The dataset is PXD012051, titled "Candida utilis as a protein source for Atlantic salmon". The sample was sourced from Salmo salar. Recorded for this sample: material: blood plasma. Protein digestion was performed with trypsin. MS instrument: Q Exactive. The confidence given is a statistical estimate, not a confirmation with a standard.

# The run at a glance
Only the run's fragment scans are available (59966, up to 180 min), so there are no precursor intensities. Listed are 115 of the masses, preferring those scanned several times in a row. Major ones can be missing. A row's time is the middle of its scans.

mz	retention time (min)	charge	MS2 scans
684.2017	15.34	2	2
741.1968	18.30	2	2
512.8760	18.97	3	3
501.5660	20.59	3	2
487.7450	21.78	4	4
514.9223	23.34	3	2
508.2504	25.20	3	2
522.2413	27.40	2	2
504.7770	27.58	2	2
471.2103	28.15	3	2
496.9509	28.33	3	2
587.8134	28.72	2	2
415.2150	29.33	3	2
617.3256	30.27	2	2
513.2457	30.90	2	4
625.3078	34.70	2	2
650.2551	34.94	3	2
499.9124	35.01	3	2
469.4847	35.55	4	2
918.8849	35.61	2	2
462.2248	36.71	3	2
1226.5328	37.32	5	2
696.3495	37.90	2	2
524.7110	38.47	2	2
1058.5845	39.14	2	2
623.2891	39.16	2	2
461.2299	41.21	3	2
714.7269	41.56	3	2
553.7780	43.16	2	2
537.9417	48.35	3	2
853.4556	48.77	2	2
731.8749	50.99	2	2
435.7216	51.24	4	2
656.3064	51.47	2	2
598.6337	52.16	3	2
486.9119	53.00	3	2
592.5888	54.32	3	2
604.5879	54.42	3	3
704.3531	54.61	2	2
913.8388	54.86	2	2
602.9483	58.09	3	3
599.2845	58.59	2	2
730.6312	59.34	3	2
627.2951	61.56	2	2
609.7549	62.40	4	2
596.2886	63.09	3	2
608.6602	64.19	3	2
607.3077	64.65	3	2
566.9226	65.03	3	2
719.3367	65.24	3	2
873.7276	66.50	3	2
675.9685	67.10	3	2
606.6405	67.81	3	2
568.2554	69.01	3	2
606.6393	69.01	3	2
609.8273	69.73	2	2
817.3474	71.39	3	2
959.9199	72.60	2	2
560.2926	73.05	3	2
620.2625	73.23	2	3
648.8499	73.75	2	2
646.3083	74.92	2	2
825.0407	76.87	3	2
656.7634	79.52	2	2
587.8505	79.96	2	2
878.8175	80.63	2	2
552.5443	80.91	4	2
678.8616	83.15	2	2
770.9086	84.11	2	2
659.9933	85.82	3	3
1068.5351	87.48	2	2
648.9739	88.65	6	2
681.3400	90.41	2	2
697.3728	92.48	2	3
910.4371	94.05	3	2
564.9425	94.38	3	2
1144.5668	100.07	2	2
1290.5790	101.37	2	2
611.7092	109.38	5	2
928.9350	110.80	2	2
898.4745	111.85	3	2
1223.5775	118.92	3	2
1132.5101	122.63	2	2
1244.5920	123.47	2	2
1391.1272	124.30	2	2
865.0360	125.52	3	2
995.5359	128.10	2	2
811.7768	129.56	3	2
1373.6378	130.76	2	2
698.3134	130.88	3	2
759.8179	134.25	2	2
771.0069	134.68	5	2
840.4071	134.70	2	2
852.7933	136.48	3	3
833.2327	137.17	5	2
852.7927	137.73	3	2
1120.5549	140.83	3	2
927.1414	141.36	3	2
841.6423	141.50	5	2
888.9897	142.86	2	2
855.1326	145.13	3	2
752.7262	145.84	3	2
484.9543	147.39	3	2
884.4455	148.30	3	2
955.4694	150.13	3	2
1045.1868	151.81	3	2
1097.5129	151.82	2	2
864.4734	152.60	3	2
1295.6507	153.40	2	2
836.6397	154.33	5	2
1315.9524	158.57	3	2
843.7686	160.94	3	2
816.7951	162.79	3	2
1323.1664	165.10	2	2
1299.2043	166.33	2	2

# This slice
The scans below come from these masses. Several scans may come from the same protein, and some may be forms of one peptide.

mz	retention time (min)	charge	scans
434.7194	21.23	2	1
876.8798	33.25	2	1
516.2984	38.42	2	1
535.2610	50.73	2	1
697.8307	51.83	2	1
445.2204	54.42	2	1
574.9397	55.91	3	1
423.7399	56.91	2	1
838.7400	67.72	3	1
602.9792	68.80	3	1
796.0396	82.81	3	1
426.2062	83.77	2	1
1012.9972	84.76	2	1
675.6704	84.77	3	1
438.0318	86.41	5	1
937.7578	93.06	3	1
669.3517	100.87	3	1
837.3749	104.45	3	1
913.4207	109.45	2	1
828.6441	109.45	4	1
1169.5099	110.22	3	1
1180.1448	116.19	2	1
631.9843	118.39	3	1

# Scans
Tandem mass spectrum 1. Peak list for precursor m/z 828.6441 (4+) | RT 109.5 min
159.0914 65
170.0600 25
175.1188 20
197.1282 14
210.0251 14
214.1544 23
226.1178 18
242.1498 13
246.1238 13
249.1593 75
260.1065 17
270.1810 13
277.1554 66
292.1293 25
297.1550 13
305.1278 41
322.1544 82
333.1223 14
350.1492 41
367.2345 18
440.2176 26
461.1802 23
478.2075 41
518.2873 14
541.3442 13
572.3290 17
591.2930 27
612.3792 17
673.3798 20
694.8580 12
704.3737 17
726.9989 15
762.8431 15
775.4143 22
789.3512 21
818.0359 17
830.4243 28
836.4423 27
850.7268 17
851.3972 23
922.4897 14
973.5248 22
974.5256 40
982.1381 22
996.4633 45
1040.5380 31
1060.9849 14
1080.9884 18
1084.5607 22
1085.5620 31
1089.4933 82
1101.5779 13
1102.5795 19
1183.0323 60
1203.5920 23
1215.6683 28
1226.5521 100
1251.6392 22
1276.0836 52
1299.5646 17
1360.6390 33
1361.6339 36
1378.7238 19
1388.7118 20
Candidate: WYQIGIVSWGEGC[+57.0215]DRDGKYGFYTHLFR via the M+1 peak, probability 99%
From: Prothrombin (LOC106561958, A0A1S3KUC3)
Assignments: {"159.09": "imm(W)", "175.12": "y1", "270.18": "int GIV", "322.15": "a2", "350.15": "b2", "461.18": "b3-NH3", "478.21": "b3", "572.33": "y4", "591.29": "b4", "673.38": "y5", "694.86": "y11++", "830.42": "y13++", "836.44": "y6", "850.73": "y21+++", "996.46": "y16++", "1040.54": "y8", "1060.98": "y17++", "1080.99": "y18-NH3++", "1089.49": "y18++", "1203.59": "y9", "1360.64": "y23++", "1388.71": "y11"}

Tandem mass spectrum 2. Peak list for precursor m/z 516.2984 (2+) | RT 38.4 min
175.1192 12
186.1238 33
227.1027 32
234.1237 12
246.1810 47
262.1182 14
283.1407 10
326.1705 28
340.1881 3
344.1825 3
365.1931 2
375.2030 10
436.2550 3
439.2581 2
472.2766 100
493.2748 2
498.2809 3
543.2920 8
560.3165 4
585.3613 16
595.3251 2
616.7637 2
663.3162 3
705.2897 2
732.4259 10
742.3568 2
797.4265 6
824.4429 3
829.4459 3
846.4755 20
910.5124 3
Candidate: GKNFIPEVK, probability 99%
From: Prothrombin (LOC106561958, A0A1S3KUC3)
Assignments: {"186.12": "b2", "227.10": "int PE", "234.12": "int NF-CO", "246.18": "y2", "262.12": "int NF", "283.14": "b3-NH3", "326.17": "int PEV", "340.19": "int IPE", "375.20": "int NFI", "439.26": "int IPEV", "472.28": "y4", "543.29": "b5-NH3", "560.32": "b5", "585.36": "y5", "732.43": "y6", "829.45": "y7-NH3", "846.48": "y7"}

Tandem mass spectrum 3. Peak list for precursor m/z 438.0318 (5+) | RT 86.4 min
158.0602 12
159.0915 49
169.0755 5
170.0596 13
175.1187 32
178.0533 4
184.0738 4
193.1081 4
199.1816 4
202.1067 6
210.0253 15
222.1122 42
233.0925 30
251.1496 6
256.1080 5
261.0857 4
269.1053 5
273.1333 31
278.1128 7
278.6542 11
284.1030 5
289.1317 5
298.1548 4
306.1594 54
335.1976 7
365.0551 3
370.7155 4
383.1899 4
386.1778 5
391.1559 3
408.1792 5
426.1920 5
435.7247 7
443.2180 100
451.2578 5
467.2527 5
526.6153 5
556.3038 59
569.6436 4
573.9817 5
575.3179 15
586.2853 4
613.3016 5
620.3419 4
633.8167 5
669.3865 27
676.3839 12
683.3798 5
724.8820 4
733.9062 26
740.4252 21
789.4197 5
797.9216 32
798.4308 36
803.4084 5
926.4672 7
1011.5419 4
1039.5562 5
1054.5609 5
Candidate: YNWKENLNRDIALLHMR, probability 99%
From: Prothrombin (LOC106561958, A0A1S3KUC3)
Assignments: {"159.09": "imm(W)", "175.12": "y1", "222.11": "y3++", "251.15": "int LH", "261.09": "b2-NH3", "269.11": "int HM", "278.11": "b2", "278.65": "y4++", "289.13": "y2-NH3", "306.16": "y2", "335.20": "y5++", "370.72": "y6++", "386.18": "int NRD", "426.19": "y3-NH3", "443.22": "y3", "451.26": "y11+++", "556.30": "y4", "669.39": "y5", "676.38": "y11++", "740.43": "y6", "789.42": "y13-NH3++", "797.92": "y13++"}

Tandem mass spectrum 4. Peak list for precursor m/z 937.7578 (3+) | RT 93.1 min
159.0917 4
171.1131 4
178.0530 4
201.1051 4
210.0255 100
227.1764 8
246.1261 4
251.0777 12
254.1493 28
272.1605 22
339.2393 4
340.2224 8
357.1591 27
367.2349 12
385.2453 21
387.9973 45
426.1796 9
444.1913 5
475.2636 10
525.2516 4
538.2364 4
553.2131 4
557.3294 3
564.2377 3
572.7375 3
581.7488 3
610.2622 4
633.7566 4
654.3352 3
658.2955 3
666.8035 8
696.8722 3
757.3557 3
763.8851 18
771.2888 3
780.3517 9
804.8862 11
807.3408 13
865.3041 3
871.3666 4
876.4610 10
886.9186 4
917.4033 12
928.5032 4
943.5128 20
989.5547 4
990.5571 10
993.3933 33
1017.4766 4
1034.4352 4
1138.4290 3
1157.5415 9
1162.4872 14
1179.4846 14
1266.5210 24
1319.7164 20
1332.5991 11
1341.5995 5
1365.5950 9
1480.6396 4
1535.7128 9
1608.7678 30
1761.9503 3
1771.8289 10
Candidate: SPDDNRWYQIGIVSWGEGC[+57.0215]DRDGK via the M+1 peak, probability 90%
From: Prothrombin (LOC106561958, A0A1S3KUC3)
Assignments: {"159.09": "imm(W)", "475.26": "y4", "572.74": "b9-H2O++", "581.75": "b9++", "633.76": "y11++", "658.30": "b11-NH3++", "666.80": "b11++", "807.34": "y7", "871.37": "b7", "993.39": "y9", "1034.44": "b8", "1162.49": "b9", "1179.48": "y10", "1266.52": "y11", "1332.60": "b11", "1365.60": "y12", "1535.71": "y14"}

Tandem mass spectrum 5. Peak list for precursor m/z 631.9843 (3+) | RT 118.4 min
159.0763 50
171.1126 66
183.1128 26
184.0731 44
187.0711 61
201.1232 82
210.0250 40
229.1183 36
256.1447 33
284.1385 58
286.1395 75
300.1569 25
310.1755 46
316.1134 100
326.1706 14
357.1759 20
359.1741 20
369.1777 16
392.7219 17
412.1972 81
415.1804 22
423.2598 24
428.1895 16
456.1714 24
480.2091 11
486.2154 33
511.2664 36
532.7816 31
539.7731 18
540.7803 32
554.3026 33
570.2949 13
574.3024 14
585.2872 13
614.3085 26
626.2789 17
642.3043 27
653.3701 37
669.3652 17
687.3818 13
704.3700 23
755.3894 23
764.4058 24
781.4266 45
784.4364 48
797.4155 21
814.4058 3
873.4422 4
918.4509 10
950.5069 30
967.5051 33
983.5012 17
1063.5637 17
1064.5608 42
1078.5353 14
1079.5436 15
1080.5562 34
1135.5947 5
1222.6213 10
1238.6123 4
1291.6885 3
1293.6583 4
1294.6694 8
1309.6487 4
Candidate: GIDAEVASAPWQVM[+15.9949]LYK, probability 85%; else GIDAEVASAPW[+15.9949]QVMLYK, probability 10%
The fragments leave the site open.
From: Prothrombin (LOC106561958, A0A1S3KUC3)
Assignments for the leading candidate: {"171.11": "b2", "286.14": "b3", "300.16": "int IDA", "310.18": "y2", "316.11": "int DAE", "357.18": "b4", "412.20": "int PWQ", "415.18": "int DAEV", "423.26": "y3", "486.22": "b5", "511.27": "int PWQV", "540.78": "y8++", "570.29": "y4", "585.29": "b6", "669.37": "y5", "797.42": "y6", "983.50": "y7", "1080.56": "y8", "1238.61": "y10", "1309.65": "y11"}

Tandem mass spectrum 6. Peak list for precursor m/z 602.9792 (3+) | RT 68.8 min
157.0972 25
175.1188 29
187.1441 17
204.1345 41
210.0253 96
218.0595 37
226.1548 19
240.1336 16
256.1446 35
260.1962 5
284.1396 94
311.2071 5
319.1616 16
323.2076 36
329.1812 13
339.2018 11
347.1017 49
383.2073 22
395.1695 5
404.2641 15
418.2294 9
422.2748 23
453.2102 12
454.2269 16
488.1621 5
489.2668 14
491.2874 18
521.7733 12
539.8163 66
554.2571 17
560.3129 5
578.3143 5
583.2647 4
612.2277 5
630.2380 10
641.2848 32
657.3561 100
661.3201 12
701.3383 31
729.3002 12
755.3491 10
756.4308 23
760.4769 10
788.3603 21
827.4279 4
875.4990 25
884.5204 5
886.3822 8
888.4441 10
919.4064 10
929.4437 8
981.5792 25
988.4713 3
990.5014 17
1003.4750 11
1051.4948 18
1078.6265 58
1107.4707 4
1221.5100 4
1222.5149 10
Candidate: C[+57.0215]GEPWVPPKVPAAVDGK, probability 99%
From: a variant or close relative of Prothrombin (LOC106561958, A0A1S3KUC3)
Assignments: {"204.13": "y2", "218.06": "b2", "226.15": "int PK", "240.13": "int PAA", "256.14": "int PW-CO", "284.14": "int PW", "319.16": "y3", "323.21": "int PPK", "329.18": "y7++", "339.20": "int VPAA", "347.10": "b3", "383.21": "int PWV", "418.23": "y4", "422.27": "int VPPK", "454.23": "int PAAVD", "489.27": "y5", "491.29": "y10++", "539.82": "y11++", "612.23": "b5-H2O", "630.24": "b5", "657.36": "y7", "729.30": "b6", "756.43": "y8", "884.52": "y9", "981.58": "y10", "1051.49": "b9", "1078.63": "y11"}

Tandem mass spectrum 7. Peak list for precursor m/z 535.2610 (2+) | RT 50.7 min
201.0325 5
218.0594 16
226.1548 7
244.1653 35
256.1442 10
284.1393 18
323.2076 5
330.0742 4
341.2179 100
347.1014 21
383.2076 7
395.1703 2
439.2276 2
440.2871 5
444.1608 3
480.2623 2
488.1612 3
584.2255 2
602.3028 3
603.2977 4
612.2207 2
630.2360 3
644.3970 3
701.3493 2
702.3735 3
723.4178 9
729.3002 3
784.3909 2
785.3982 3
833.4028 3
Against scan 6, the neutral mass is about 737.41 Da lighter. The peaks in common include that scan's b2, b3, b5 and b6. Moved by the same mass: that scan's y10 to 244.17 (y2 here), y11 to 341.22 (y3 here).
Candidate: C[+57.0215]GEPWVPPK, probability 99%
From: Prothrombin (LOC106561958, A0A1S3KUC3)
Assignments: {"218.06": "b2", "226.15": "y2-H2O", "244.17": "y2", "256.14": "int PW-CO", "284.14": "int PW", "323.21": "y3-H2O", "341.22": "y3", "347.10": "b3", "383.21": "int PWV", "440.29": "y4", "480.26": "int PWVP", "612.22": "b5-H2O", "630.24": "b5", "723.42": "y6", "729.30": "b6"}

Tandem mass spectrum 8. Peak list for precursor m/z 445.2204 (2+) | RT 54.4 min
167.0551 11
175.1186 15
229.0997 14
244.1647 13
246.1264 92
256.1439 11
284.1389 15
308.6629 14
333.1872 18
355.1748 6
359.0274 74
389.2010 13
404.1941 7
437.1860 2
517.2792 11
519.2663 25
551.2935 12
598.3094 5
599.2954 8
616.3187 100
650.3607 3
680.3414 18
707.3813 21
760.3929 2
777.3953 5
Candidate: C[+57.0215]LPWASR, probability 99%
From: a variant or close relative of Prothrombin (LOC106561958, A0A1S3KUC3)
Assignments: {"175.12": "y1", "246.13": "a2", "256.14": "int PW-CO", "284.14": "int PW", "308.66": "y5++", "333.19": "y3", "355.17": "int PWA", "519.27": "y4", "598.31": "y5-H2O", "599.30": "y5-NH3", "616.32": "y5"}

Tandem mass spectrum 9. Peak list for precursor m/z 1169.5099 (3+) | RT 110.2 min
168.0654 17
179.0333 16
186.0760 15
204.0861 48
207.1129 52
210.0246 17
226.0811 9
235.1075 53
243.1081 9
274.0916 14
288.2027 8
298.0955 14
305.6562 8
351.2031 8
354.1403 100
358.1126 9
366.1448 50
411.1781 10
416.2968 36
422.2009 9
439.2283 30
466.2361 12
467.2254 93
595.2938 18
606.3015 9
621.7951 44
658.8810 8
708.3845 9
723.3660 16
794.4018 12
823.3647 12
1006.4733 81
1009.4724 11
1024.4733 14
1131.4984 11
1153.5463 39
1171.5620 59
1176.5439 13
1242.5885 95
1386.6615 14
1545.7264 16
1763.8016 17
Candidate: SFMMEGN[+0.9840]ADIFC[+57.0215]LSGEWTSVPTC[+57.0215]SHEDLRK via the M+1 peak, probability 50%; else SFMMEGNADIFC[+57.0215]LSGEWTSVPTC[+57.0215]SHEDLRK via the M+2 peak, probability 10%
Deamidation and a 13C precursor both add about 1 Da.
From: Complement factor H (LOC106599177, A0A1S3R0V0), if the peptide is right
Assignments for the leading candidate: {"207.11": "a2", "235.11": "b2", "354.14": "int SHE", "366.14": "b3", "416.30": "y3", "621.80": "y10++", "1131.50": "y19++", "1242.59": "y10"}

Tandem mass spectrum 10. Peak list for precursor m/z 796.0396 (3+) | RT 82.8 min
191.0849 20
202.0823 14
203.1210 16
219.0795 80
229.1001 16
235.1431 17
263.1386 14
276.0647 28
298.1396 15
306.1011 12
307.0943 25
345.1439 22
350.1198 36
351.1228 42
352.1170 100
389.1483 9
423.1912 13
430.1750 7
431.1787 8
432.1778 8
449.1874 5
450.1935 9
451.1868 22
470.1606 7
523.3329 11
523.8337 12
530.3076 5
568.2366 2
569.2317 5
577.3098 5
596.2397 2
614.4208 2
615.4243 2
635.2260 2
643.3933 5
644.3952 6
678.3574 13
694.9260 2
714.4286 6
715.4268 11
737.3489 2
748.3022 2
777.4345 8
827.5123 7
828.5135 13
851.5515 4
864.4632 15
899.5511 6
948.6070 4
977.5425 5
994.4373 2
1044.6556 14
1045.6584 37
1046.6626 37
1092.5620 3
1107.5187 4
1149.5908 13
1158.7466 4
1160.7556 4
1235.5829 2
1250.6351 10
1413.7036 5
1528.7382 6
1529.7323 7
Candidate: DC[+57.0215]LANNGLDYTGDLSVTMNGKK, probability 90%
From: Prothrombin (LOC106561958, A0A1S3KUC3)
Assignments: {"276.06": "b2", "389.15": "b3", "577.31": "y5", "678.36": "y6", "777.43": "y7", "864.46": "y8", "977.54": "y9", "1092.56": "y10", "1149.59": "y11", "1250.64": "y12", "1413.70": "y13", "1528.74": "y14", "1529.73": "y14 13C"}

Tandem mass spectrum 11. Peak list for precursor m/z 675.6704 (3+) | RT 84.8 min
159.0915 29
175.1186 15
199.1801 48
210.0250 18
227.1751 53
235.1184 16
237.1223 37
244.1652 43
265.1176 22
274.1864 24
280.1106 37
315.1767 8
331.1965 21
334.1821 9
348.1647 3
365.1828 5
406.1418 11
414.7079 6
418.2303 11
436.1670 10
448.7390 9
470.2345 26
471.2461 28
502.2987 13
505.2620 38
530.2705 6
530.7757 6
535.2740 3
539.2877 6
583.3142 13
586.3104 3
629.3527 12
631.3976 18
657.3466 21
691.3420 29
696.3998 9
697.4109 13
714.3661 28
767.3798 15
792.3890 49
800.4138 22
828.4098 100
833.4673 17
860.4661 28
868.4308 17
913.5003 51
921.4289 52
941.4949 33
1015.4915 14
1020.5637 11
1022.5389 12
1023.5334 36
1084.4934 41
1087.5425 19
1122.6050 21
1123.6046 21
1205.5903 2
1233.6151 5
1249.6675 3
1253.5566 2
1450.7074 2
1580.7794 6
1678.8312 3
Candidate: GRVTGWGNLYETWSSSPK, probability 90%
From: Prothrombin (LOC106561958, A0A1S3KUC3)
Assignments: {"159.09": "imm(W)", "244.17": "y2", "331.20": "y3", "414.71": "b8++", "418.23": "y4", "471.25": "b9++", "505.26": "y5", "629.35": "a6", "657.35": "b6", "691.34": "y6", "714.37": "b7", "792.39": "y7", "800.41": "a8", "828.41": "b8", "913.50": "a9", "921.43": "y8", "941.49": "b9", "1084.49": "y9", "1087.54": "b10-NH3"}

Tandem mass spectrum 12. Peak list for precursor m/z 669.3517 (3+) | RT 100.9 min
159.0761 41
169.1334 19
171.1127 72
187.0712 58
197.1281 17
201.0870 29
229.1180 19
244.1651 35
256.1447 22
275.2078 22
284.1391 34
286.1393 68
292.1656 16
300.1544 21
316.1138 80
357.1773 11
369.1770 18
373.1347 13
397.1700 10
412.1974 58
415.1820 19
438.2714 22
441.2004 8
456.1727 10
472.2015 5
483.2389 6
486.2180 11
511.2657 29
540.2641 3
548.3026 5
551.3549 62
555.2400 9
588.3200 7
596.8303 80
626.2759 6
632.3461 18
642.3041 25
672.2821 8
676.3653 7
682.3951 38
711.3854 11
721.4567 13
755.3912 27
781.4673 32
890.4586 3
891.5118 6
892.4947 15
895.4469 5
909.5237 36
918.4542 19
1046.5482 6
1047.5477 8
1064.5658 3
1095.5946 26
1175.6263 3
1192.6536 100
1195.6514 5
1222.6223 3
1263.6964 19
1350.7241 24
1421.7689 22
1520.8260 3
Relative to scan 5, this peptide measures about 112.10 Da heavier. Shared peaks include scan 5's b2, b3, b4 and b5. Shifted by that mass: scan 5's y4 to 682.40 (y5 here), y5 to 781.47 (y6 here), y6 to 909.52 (y7 here), y7 to 1095.59 (y8 here), y8 to 1192.65 (y9 here).
Candidate: GIDAEVASAPWQVMLYKK, probability 99%
From: Prothrombin (LOC106561958, A0A1S3KUC3)
Assignments: {"159.08": "int AS", "171.11": "b2", "187.07": "int DA", "201.09": "int AE", "229.12": "int ID", "256.14": "int PW-CO", "275.21": "y2", "284.14": "int PW", "286.14": "b3", "292.17": "int YK", "300.15": "int IDA", "316.11": "int DAE", "357.18": "b4", "412.20": "int PWQ", "415.18": "int DAEV", "438.27": "y3", "486.22": "b5", "511.27": "int PWQV", "548.30": "y8++", "551.35": "y4", "588.32": "y9-NH3++", "596.83": "y9++", "632.35": "y10++", "642.30": "int PWQVM", "682.40": "y5", "711.39": "y12++", "755.39": "int PWQVML", "781.47": "y6", "892.49": "y7-NH3", "909.52": "y7", "1095.59": "y8", "1175.63": "y9-NH3", "1192.65": "y9", "1263.70": "y10", "1350.72": "y11", "1421.77": "y12", "1520.83": "y13"}

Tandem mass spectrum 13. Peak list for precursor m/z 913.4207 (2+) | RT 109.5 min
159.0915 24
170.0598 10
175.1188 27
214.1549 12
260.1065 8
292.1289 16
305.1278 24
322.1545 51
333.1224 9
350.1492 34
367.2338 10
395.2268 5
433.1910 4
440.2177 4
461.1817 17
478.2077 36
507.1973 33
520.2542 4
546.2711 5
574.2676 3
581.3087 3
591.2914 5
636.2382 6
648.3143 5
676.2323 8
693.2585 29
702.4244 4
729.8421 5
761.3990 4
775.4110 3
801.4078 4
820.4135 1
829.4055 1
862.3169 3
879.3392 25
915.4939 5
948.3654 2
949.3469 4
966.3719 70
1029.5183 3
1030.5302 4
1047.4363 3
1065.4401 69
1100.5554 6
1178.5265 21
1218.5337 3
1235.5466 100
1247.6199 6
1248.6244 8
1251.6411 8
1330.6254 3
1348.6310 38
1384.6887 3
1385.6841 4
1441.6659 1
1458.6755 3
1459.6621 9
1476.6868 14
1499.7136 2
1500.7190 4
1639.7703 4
Candidate: WYQIGIVSWGEGC[+57.0215]DR, probability 99%
From: Prothrombin (LOC106561958, A0A1S3KUC3)
Assignments: {"159.09": "imm(W)", "175.12": "y1", "292.13": "int YQ", "322.15": "a2", "350.15": "b2", "461.18": "b3-NH3", "478.21": "b3", "507.20": "y4", "574.27": "b4-NH3", "591.29": "b4", "636.24": "y5", "648.31": "b5", "676.23": "y6-NH3", "693.26": "y6", "729.84": "y13-H2O++", "761.40": "b6", "862.32": "y7-NH3", "879.34": "y7", "948.37": "y8-H2O", "949.35": "y8-NH3", "966.37": "y8", "1047.44": "y9-H2O", "1065.44": "y9", "1178.53": "y10", "1235.55": "y11", "1330.63": "y12-H2O", "1348.63": "y12", "1458.68": "y13-H2O", "1459.66": "y13-NH3", "1476.69": "y13"}

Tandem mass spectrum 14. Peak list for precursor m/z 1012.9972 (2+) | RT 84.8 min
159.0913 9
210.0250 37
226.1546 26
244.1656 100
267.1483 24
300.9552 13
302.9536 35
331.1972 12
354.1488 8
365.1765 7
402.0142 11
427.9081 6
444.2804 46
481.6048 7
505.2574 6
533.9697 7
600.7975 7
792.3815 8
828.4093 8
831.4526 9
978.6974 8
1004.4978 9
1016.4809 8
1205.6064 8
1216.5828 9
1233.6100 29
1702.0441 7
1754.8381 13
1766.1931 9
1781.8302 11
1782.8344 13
The same neutral mass as scan 11, in a different charge state and at about the same time. The peaks in common include that scan's b8, y2, y3, y5 and y7.
Candidate: GRVTGWGNLYETWSSSPK, probability 90%
From: Prothrombin (LOC106561958, A0A1S3KUC3)
Assignments: {"159.09": "imm(W)", "226.15": "y2-H2O", "244.17": "y2", "331.20": "y3", "505.26": "y5", "792.38": "y7", "828.41": "b8", "1004.50": "parent-NH3++", "1205.61": "a11", "1216.58": "b11-NH3", "1233.61": "b11", "1781.83": "b16", "1782.83": "b16 13C"}

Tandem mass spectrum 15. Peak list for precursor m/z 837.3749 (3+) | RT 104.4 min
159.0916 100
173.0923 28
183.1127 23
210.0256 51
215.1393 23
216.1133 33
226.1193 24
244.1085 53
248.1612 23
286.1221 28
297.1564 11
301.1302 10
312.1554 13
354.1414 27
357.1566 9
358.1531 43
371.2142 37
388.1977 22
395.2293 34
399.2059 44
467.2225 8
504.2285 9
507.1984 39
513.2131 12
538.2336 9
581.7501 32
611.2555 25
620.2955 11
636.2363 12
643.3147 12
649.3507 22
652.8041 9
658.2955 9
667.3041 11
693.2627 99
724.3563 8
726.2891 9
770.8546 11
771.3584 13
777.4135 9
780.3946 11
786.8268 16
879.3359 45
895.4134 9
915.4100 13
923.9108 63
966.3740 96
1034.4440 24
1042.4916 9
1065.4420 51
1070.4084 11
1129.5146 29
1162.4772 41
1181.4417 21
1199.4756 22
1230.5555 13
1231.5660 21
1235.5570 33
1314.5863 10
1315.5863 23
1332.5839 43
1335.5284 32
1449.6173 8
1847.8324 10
Relative to scan 13, this peptide measures about 684.28 Da heavier. Recurring here: that scan's y4, y5, y6, y7, y8, y9 and y11. Shifted by that mass: that scan's b2 to 1034.44 (b8 here), b3 to 1162.48 (b9 here), b5 to 1332.58 (b11 here).
Candidate: SPDDNRWYQIGIVSWGEGC[+57.0215]DR, probability 99%
From: Prothrombin (LOC106561958, A0A1S3KUC3)
Assignments: {"159.09": "imm(W)", "507.20": "y4", "581.75": "b9++", "620.30": "int NRWY", "636.24": "y5", "658.30": "b11-NH3++", "693.26": "y6", "879.34": "y7", "966.37": "y8", "1034.44": "b8", "1065.44": "y9", "1162.48": "b9", "1235.56": "y11", "1314.59": "b11-H2O", "1315.59": "b11-NH3", "1332.58": "b11"}

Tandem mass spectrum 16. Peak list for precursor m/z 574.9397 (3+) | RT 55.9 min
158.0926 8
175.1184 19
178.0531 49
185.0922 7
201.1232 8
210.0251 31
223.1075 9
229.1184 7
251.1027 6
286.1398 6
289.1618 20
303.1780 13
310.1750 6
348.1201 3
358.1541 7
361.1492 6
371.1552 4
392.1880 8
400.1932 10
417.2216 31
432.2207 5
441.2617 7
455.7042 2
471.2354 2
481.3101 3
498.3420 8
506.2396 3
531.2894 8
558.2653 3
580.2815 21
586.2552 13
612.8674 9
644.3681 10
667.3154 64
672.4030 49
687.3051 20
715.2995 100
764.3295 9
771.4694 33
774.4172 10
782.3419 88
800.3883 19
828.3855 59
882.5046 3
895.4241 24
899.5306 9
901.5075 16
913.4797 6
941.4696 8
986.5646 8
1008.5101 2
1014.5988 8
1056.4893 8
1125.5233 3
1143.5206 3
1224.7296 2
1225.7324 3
Candidate: DGREQELIDSYQGGR, probability 99%
From: Prothrombin (LOC106561958, A0A1S3KUC3)
Assignments: {"158.09": "y1-NH3", "175.12": "y1", "201.12": "int ID-CO", "223.11": "int SY-CO", "229.12": "int ID", "251.10": "int SY", "289.16": "y3", "358.15": "b6++", "400.19": "y4-NH3", "417.22": "y4", "471.24": "b8++", "558.27": "a5", "580.28": "y5", "586.26": "b5", "667.32": "y6", "687.31": "a6", "715.30": "b6", "764.33": "y7-H2O", "782.34": "y7", "800.39": "a7", "828.39": "b7", "895.42": "y8", "941.47": "b8", "1008.51": "y9", "1056.49": "b9", "1125.52": "b10-H2O", "1143.52": "b10"}

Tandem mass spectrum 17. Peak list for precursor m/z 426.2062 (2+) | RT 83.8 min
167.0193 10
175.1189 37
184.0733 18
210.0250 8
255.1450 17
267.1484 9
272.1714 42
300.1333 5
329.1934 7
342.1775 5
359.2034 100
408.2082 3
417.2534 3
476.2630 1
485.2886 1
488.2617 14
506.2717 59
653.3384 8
Candidate: [-17.0265]-QSFFSPR, probability 99%
From: Prothrombin (LOC106561958, A0A1S3KUC3)
Assignments: {"175.12": "y1", "255.15": "y2-NH3", "272.17": "y2", "342.18": "y3-NH3", "359.20": "y3", "488.26": "y4-H2O", "506.27": "y4", "653.34": "y5"}

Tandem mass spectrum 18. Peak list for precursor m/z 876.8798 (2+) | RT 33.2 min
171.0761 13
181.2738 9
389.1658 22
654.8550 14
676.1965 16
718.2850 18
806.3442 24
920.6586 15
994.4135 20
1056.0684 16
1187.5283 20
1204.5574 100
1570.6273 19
Candidate: TSEAC[+57.0215]PLTSAQGENC[+57.0215]K, probability 90%
From: Cation-independent mannose-6-phosphate receptor isoform X1 (LOC106571395, A0A1S3M9P5)
Assignments: {"171.08": "b2-H2O", "389.17": "b4", "718.29": "y6-NH3", "806.34": "y7", "994.41": "y9", "1187.53": "y11-NH3", "1204.56": "y11"}

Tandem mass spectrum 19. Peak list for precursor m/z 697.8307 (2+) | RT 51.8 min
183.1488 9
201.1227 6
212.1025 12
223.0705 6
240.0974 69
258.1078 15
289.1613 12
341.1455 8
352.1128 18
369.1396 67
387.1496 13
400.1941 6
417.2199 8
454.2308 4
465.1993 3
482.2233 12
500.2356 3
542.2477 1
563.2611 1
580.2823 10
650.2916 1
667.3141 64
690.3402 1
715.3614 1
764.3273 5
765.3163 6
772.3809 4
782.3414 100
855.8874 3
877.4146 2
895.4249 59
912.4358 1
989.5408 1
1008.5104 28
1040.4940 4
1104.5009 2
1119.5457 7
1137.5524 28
Against scan 16, the neutral mass is about 328.15 Da lighter. The peaks in common include scan 16's y3, y4, y5, y6, y7, y8 and y9. Shifted by that mass: that scan's b5 to 258.11 (b2 here), b6 to 387.15 (b3 here), b7 to 500.24 (b4 here).
Candidate: EQELIDSYQGGR, probability 99%
From: Prothrombin (LOC106561958, A0A1S3KUC3)
Assignments: {"240.10": "b2-H2O", "258.11": "b2", "289.16": "y3", "369.14": "b3-H2O", "387.15": "b3", "400.19": "y4-NH3", "417.22": "y4", "482.22": "b4-H2O", "500.24": "b4", "563.26": "y5-NH3", "580.28": "y5", "650.29": "y6-NH3", "667.31": "y6", "764.33": "y7-H2O", "765.32": "y7-NH3", "782.34": "y7", "877.41": "y8-H2O", "895.42": "y8", "1008.51": "y9", "1119.55": "y10-H2O", "1137.55": "y10"}

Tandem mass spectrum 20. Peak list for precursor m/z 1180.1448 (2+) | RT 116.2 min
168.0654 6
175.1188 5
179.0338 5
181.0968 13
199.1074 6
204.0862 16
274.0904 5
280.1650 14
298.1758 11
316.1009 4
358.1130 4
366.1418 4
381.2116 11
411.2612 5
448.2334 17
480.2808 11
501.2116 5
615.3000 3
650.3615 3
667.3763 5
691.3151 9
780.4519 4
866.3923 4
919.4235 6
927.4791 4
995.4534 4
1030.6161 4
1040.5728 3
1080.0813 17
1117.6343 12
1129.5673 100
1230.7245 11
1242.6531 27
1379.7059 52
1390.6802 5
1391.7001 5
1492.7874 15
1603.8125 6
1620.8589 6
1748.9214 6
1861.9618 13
Candidate: SLPTVLQQIHLPIVEQDIC[+57.0215]R, probability 99%
From: Prothrombin (LOC106561958, A0A1S3KUC3)
Assignments: {"175.12": "y1", "181.10": "int PT-H2O", "199.11": "int PT", "280.17": "b3-H2O", "298.18": "b3", "381.21": "b4-H2O", "411.26": "int LPTV", "448.23": "y3", "480.28": "b5-H2O", "667.38": "int PTVLQQ", "691.32": "y5", "919.42": "y7", "1080.08": "y18++", "1117.63": "b10", "1129.57": "y9", "1230.72": "b11", "1242.65": "y10", "1379.71": "y11", "1492.79": "y12", "1603.81": "y13-NH3", "1620.86": "y13", "1748.92": "y14", "1861.96": "y15"}

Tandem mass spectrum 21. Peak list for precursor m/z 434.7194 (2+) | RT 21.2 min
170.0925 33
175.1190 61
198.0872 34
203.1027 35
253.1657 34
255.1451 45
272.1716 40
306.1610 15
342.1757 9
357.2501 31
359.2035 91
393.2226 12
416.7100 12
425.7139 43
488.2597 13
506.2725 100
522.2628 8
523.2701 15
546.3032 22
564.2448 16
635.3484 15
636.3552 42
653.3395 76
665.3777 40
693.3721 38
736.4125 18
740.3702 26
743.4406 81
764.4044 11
Compared with scan 17, the neutral mass is about 17.03 Da heavier. Shared peaks include scan 17's y1, y2, y3, y4 and y5.
Candidate: QSFFSPR, probability 99%
From: Prothrombin (LOC106561958, A0A1S3KUC3)
Assignments: {"175.12": "y1", "198.09": "b2-H2O", "255.15": "y2-NH3", "272.17": "y2", "342.18": "y3-NH3", "359.20": "y3", "425.71": "parent-H2O++", "488.26": "y4-H2O", "506.27": "y4", "653.34": "y5", "740.37": "y6"}

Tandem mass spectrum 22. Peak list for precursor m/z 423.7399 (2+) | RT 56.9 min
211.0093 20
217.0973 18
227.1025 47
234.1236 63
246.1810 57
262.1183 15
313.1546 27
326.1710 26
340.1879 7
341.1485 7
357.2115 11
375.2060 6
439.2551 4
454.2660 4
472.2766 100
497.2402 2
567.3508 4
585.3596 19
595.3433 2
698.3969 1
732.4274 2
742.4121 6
Compared with scan 2, the neutral mass is about 185.12 Da lighter. The peaks in common include that scan's y2, y4, y5 and y6. Moved by the same mass: that scan's b5 to 375.21 (b3 here).
Candidate: NFIPEVK, probability 99%
From: Prothrombin (LOC106561958, A0A1S3KUC3)
Assignments: {"227.10": "int PE", "234.12": "a2", "246.18": "y2", "262.12": "b2", "326.17": "int PEV", "340.19": "int IPE", "357.21": "y3-H2O", "375.21": "b3", "439.26": "int IPEV", "454.27": "y4-H2O", "472.28": "y4", "567.35": "y5-H2O", "585.36": "y5", "732.43": "y6"}

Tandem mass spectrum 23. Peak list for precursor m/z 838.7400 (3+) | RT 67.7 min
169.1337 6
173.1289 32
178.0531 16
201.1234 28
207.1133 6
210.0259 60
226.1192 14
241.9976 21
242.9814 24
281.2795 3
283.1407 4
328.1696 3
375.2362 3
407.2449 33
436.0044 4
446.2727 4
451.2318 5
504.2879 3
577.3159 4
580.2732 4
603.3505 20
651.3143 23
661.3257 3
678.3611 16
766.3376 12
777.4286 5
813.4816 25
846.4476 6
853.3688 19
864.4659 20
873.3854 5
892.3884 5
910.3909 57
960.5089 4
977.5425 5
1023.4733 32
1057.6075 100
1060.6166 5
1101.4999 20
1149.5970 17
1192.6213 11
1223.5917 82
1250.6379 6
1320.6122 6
Against scan 10, this peptide measures about 128.10 Da heavier. The peaks in common include scan 10's y5, y6, y7, y8, y9, y11 and y12.
Candidate: KDC[+57.0215]LANNGLDYTGDLSVTMNGKK, probability 90%
From: Prothrombin (LOC106561958, A0A1S3KUC3)
Assignments: {"226.12": "b2-H2O", "446.27": "y4", "577.32": "y5", "661.33": "y6-NH3", "678.36": "y6", "777.43": "y7", "846.45": "y8-H2O", "864.47": "y8", "873.39": "b8", "960.51": "y9-NH3", "977.54": "y9", "1101.50": "b10", "1149.60": "y11", "1250.64": "y12"}

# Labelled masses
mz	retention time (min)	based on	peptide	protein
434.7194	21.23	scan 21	QSFFSPR	Prothrombin (A0A1S3KUC3)
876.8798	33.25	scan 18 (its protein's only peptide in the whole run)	TSEAC[+57.0215]PLTSAQGENC[+57.0215]K	Cation-independent mannose-6-phosphate receptor isoform X1 (A0A1S3M9P5) (rests on one peptide)
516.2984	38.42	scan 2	GKNFIPEVK	Prothrombin (A0A1S3KUC3)
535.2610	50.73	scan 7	C[+57.0215]GEPWVPPK	Prothrombin (A0A1S3KUC3)
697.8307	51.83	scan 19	EQELIDSYQGGR	Prothrombin (A0A1S3KUC3)
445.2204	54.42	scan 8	C[+57.0215]LPWASR	a variant or close relative of Prothrombin (A0A1S3KUC3)
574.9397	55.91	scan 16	DGREQELIDSYQGGR	Prothrombin (A0A1S3KUC3)
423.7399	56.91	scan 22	NFIPEVK	Prothrombin (A0A1S3KUC3)
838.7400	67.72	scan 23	KDC[+57.0215]LANNGLDYTGDLSVTMNGKK	Prothrombin (A0A1S3KUC3)
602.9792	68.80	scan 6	C[+57.0215]GEPWVPPKVPAAVDGK	a variant or close relative of Prothrombin (A0A1S3KUC3)
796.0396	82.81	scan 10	DC[+57.0215]LANNGLDYTGDLSVTMNGKK	Prothrombin (A0A1S3KUC3)
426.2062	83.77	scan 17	[-17.0265]-QSFFSPR	Prothrombin (A0A1S3KUC3)
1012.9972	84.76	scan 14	GRVTGWGNLYETWSSSPK	Prothrombin (A0A1S3KUC3)
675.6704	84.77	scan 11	GRVTGWGNLYETWSSSPK	Prothrombin (A0A1S3KUC3)
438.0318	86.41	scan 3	YNWKENLNRDIALLHMR	Prothrombin (A0A1S3KUC3)
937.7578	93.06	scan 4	SPDDNRWYQIGIVSWGEGC[+57.0215]DRDGK via the M+1 peak	Prothrombin (A0A1S3KUC3)
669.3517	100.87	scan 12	GIDAEVASAPWQVMLYKK	Prothrombin (A0A1S3KUC3)
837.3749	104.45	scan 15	SPDDNRWYQIGIVSWGEGC[+57.0215]DR	Prothrombin (A0A1S3KUC3)
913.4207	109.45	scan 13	WYQIGIVSWGEGC[+57.0215]DR	Prothrombin (A0A1S3KUC3)
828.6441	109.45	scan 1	WYQIGIVSWGEGC[+57.0215]DRDGKYGFYTHLFR via the M+1 peak	Prothrombin (A0A1S3KUC3)
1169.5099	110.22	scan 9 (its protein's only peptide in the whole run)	SFMMEGN[+0.9840]ADIFC[+57.0215]LSGEWTSVPTC[+57.0215]SHEDLRK via the M+1 peak (only a guess)	Complement factor H (A0A1S3R0V0), if the peptide is right (rests on one peptide)
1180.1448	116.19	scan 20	SLPTVLQQIHLPIVEQDIC[+57.0215]R	Prothrombin (A0A1S3KUC3)
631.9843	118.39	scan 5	GIDAEVASAPWQVM[+15.9949]LYK (site uncertain)	Prothrombin (A0A1S3KUC3)

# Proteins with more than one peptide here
- Scans 1, 2, 3, 4, 5, 6, 7, 8, 10, 11, 12, 13, 14, 15, 16, 17, 19, 20, 21, 22 and 23: 19 peptides of Prothrombin (LOC106561958, A0A1S3KUC3) or of its close relatives.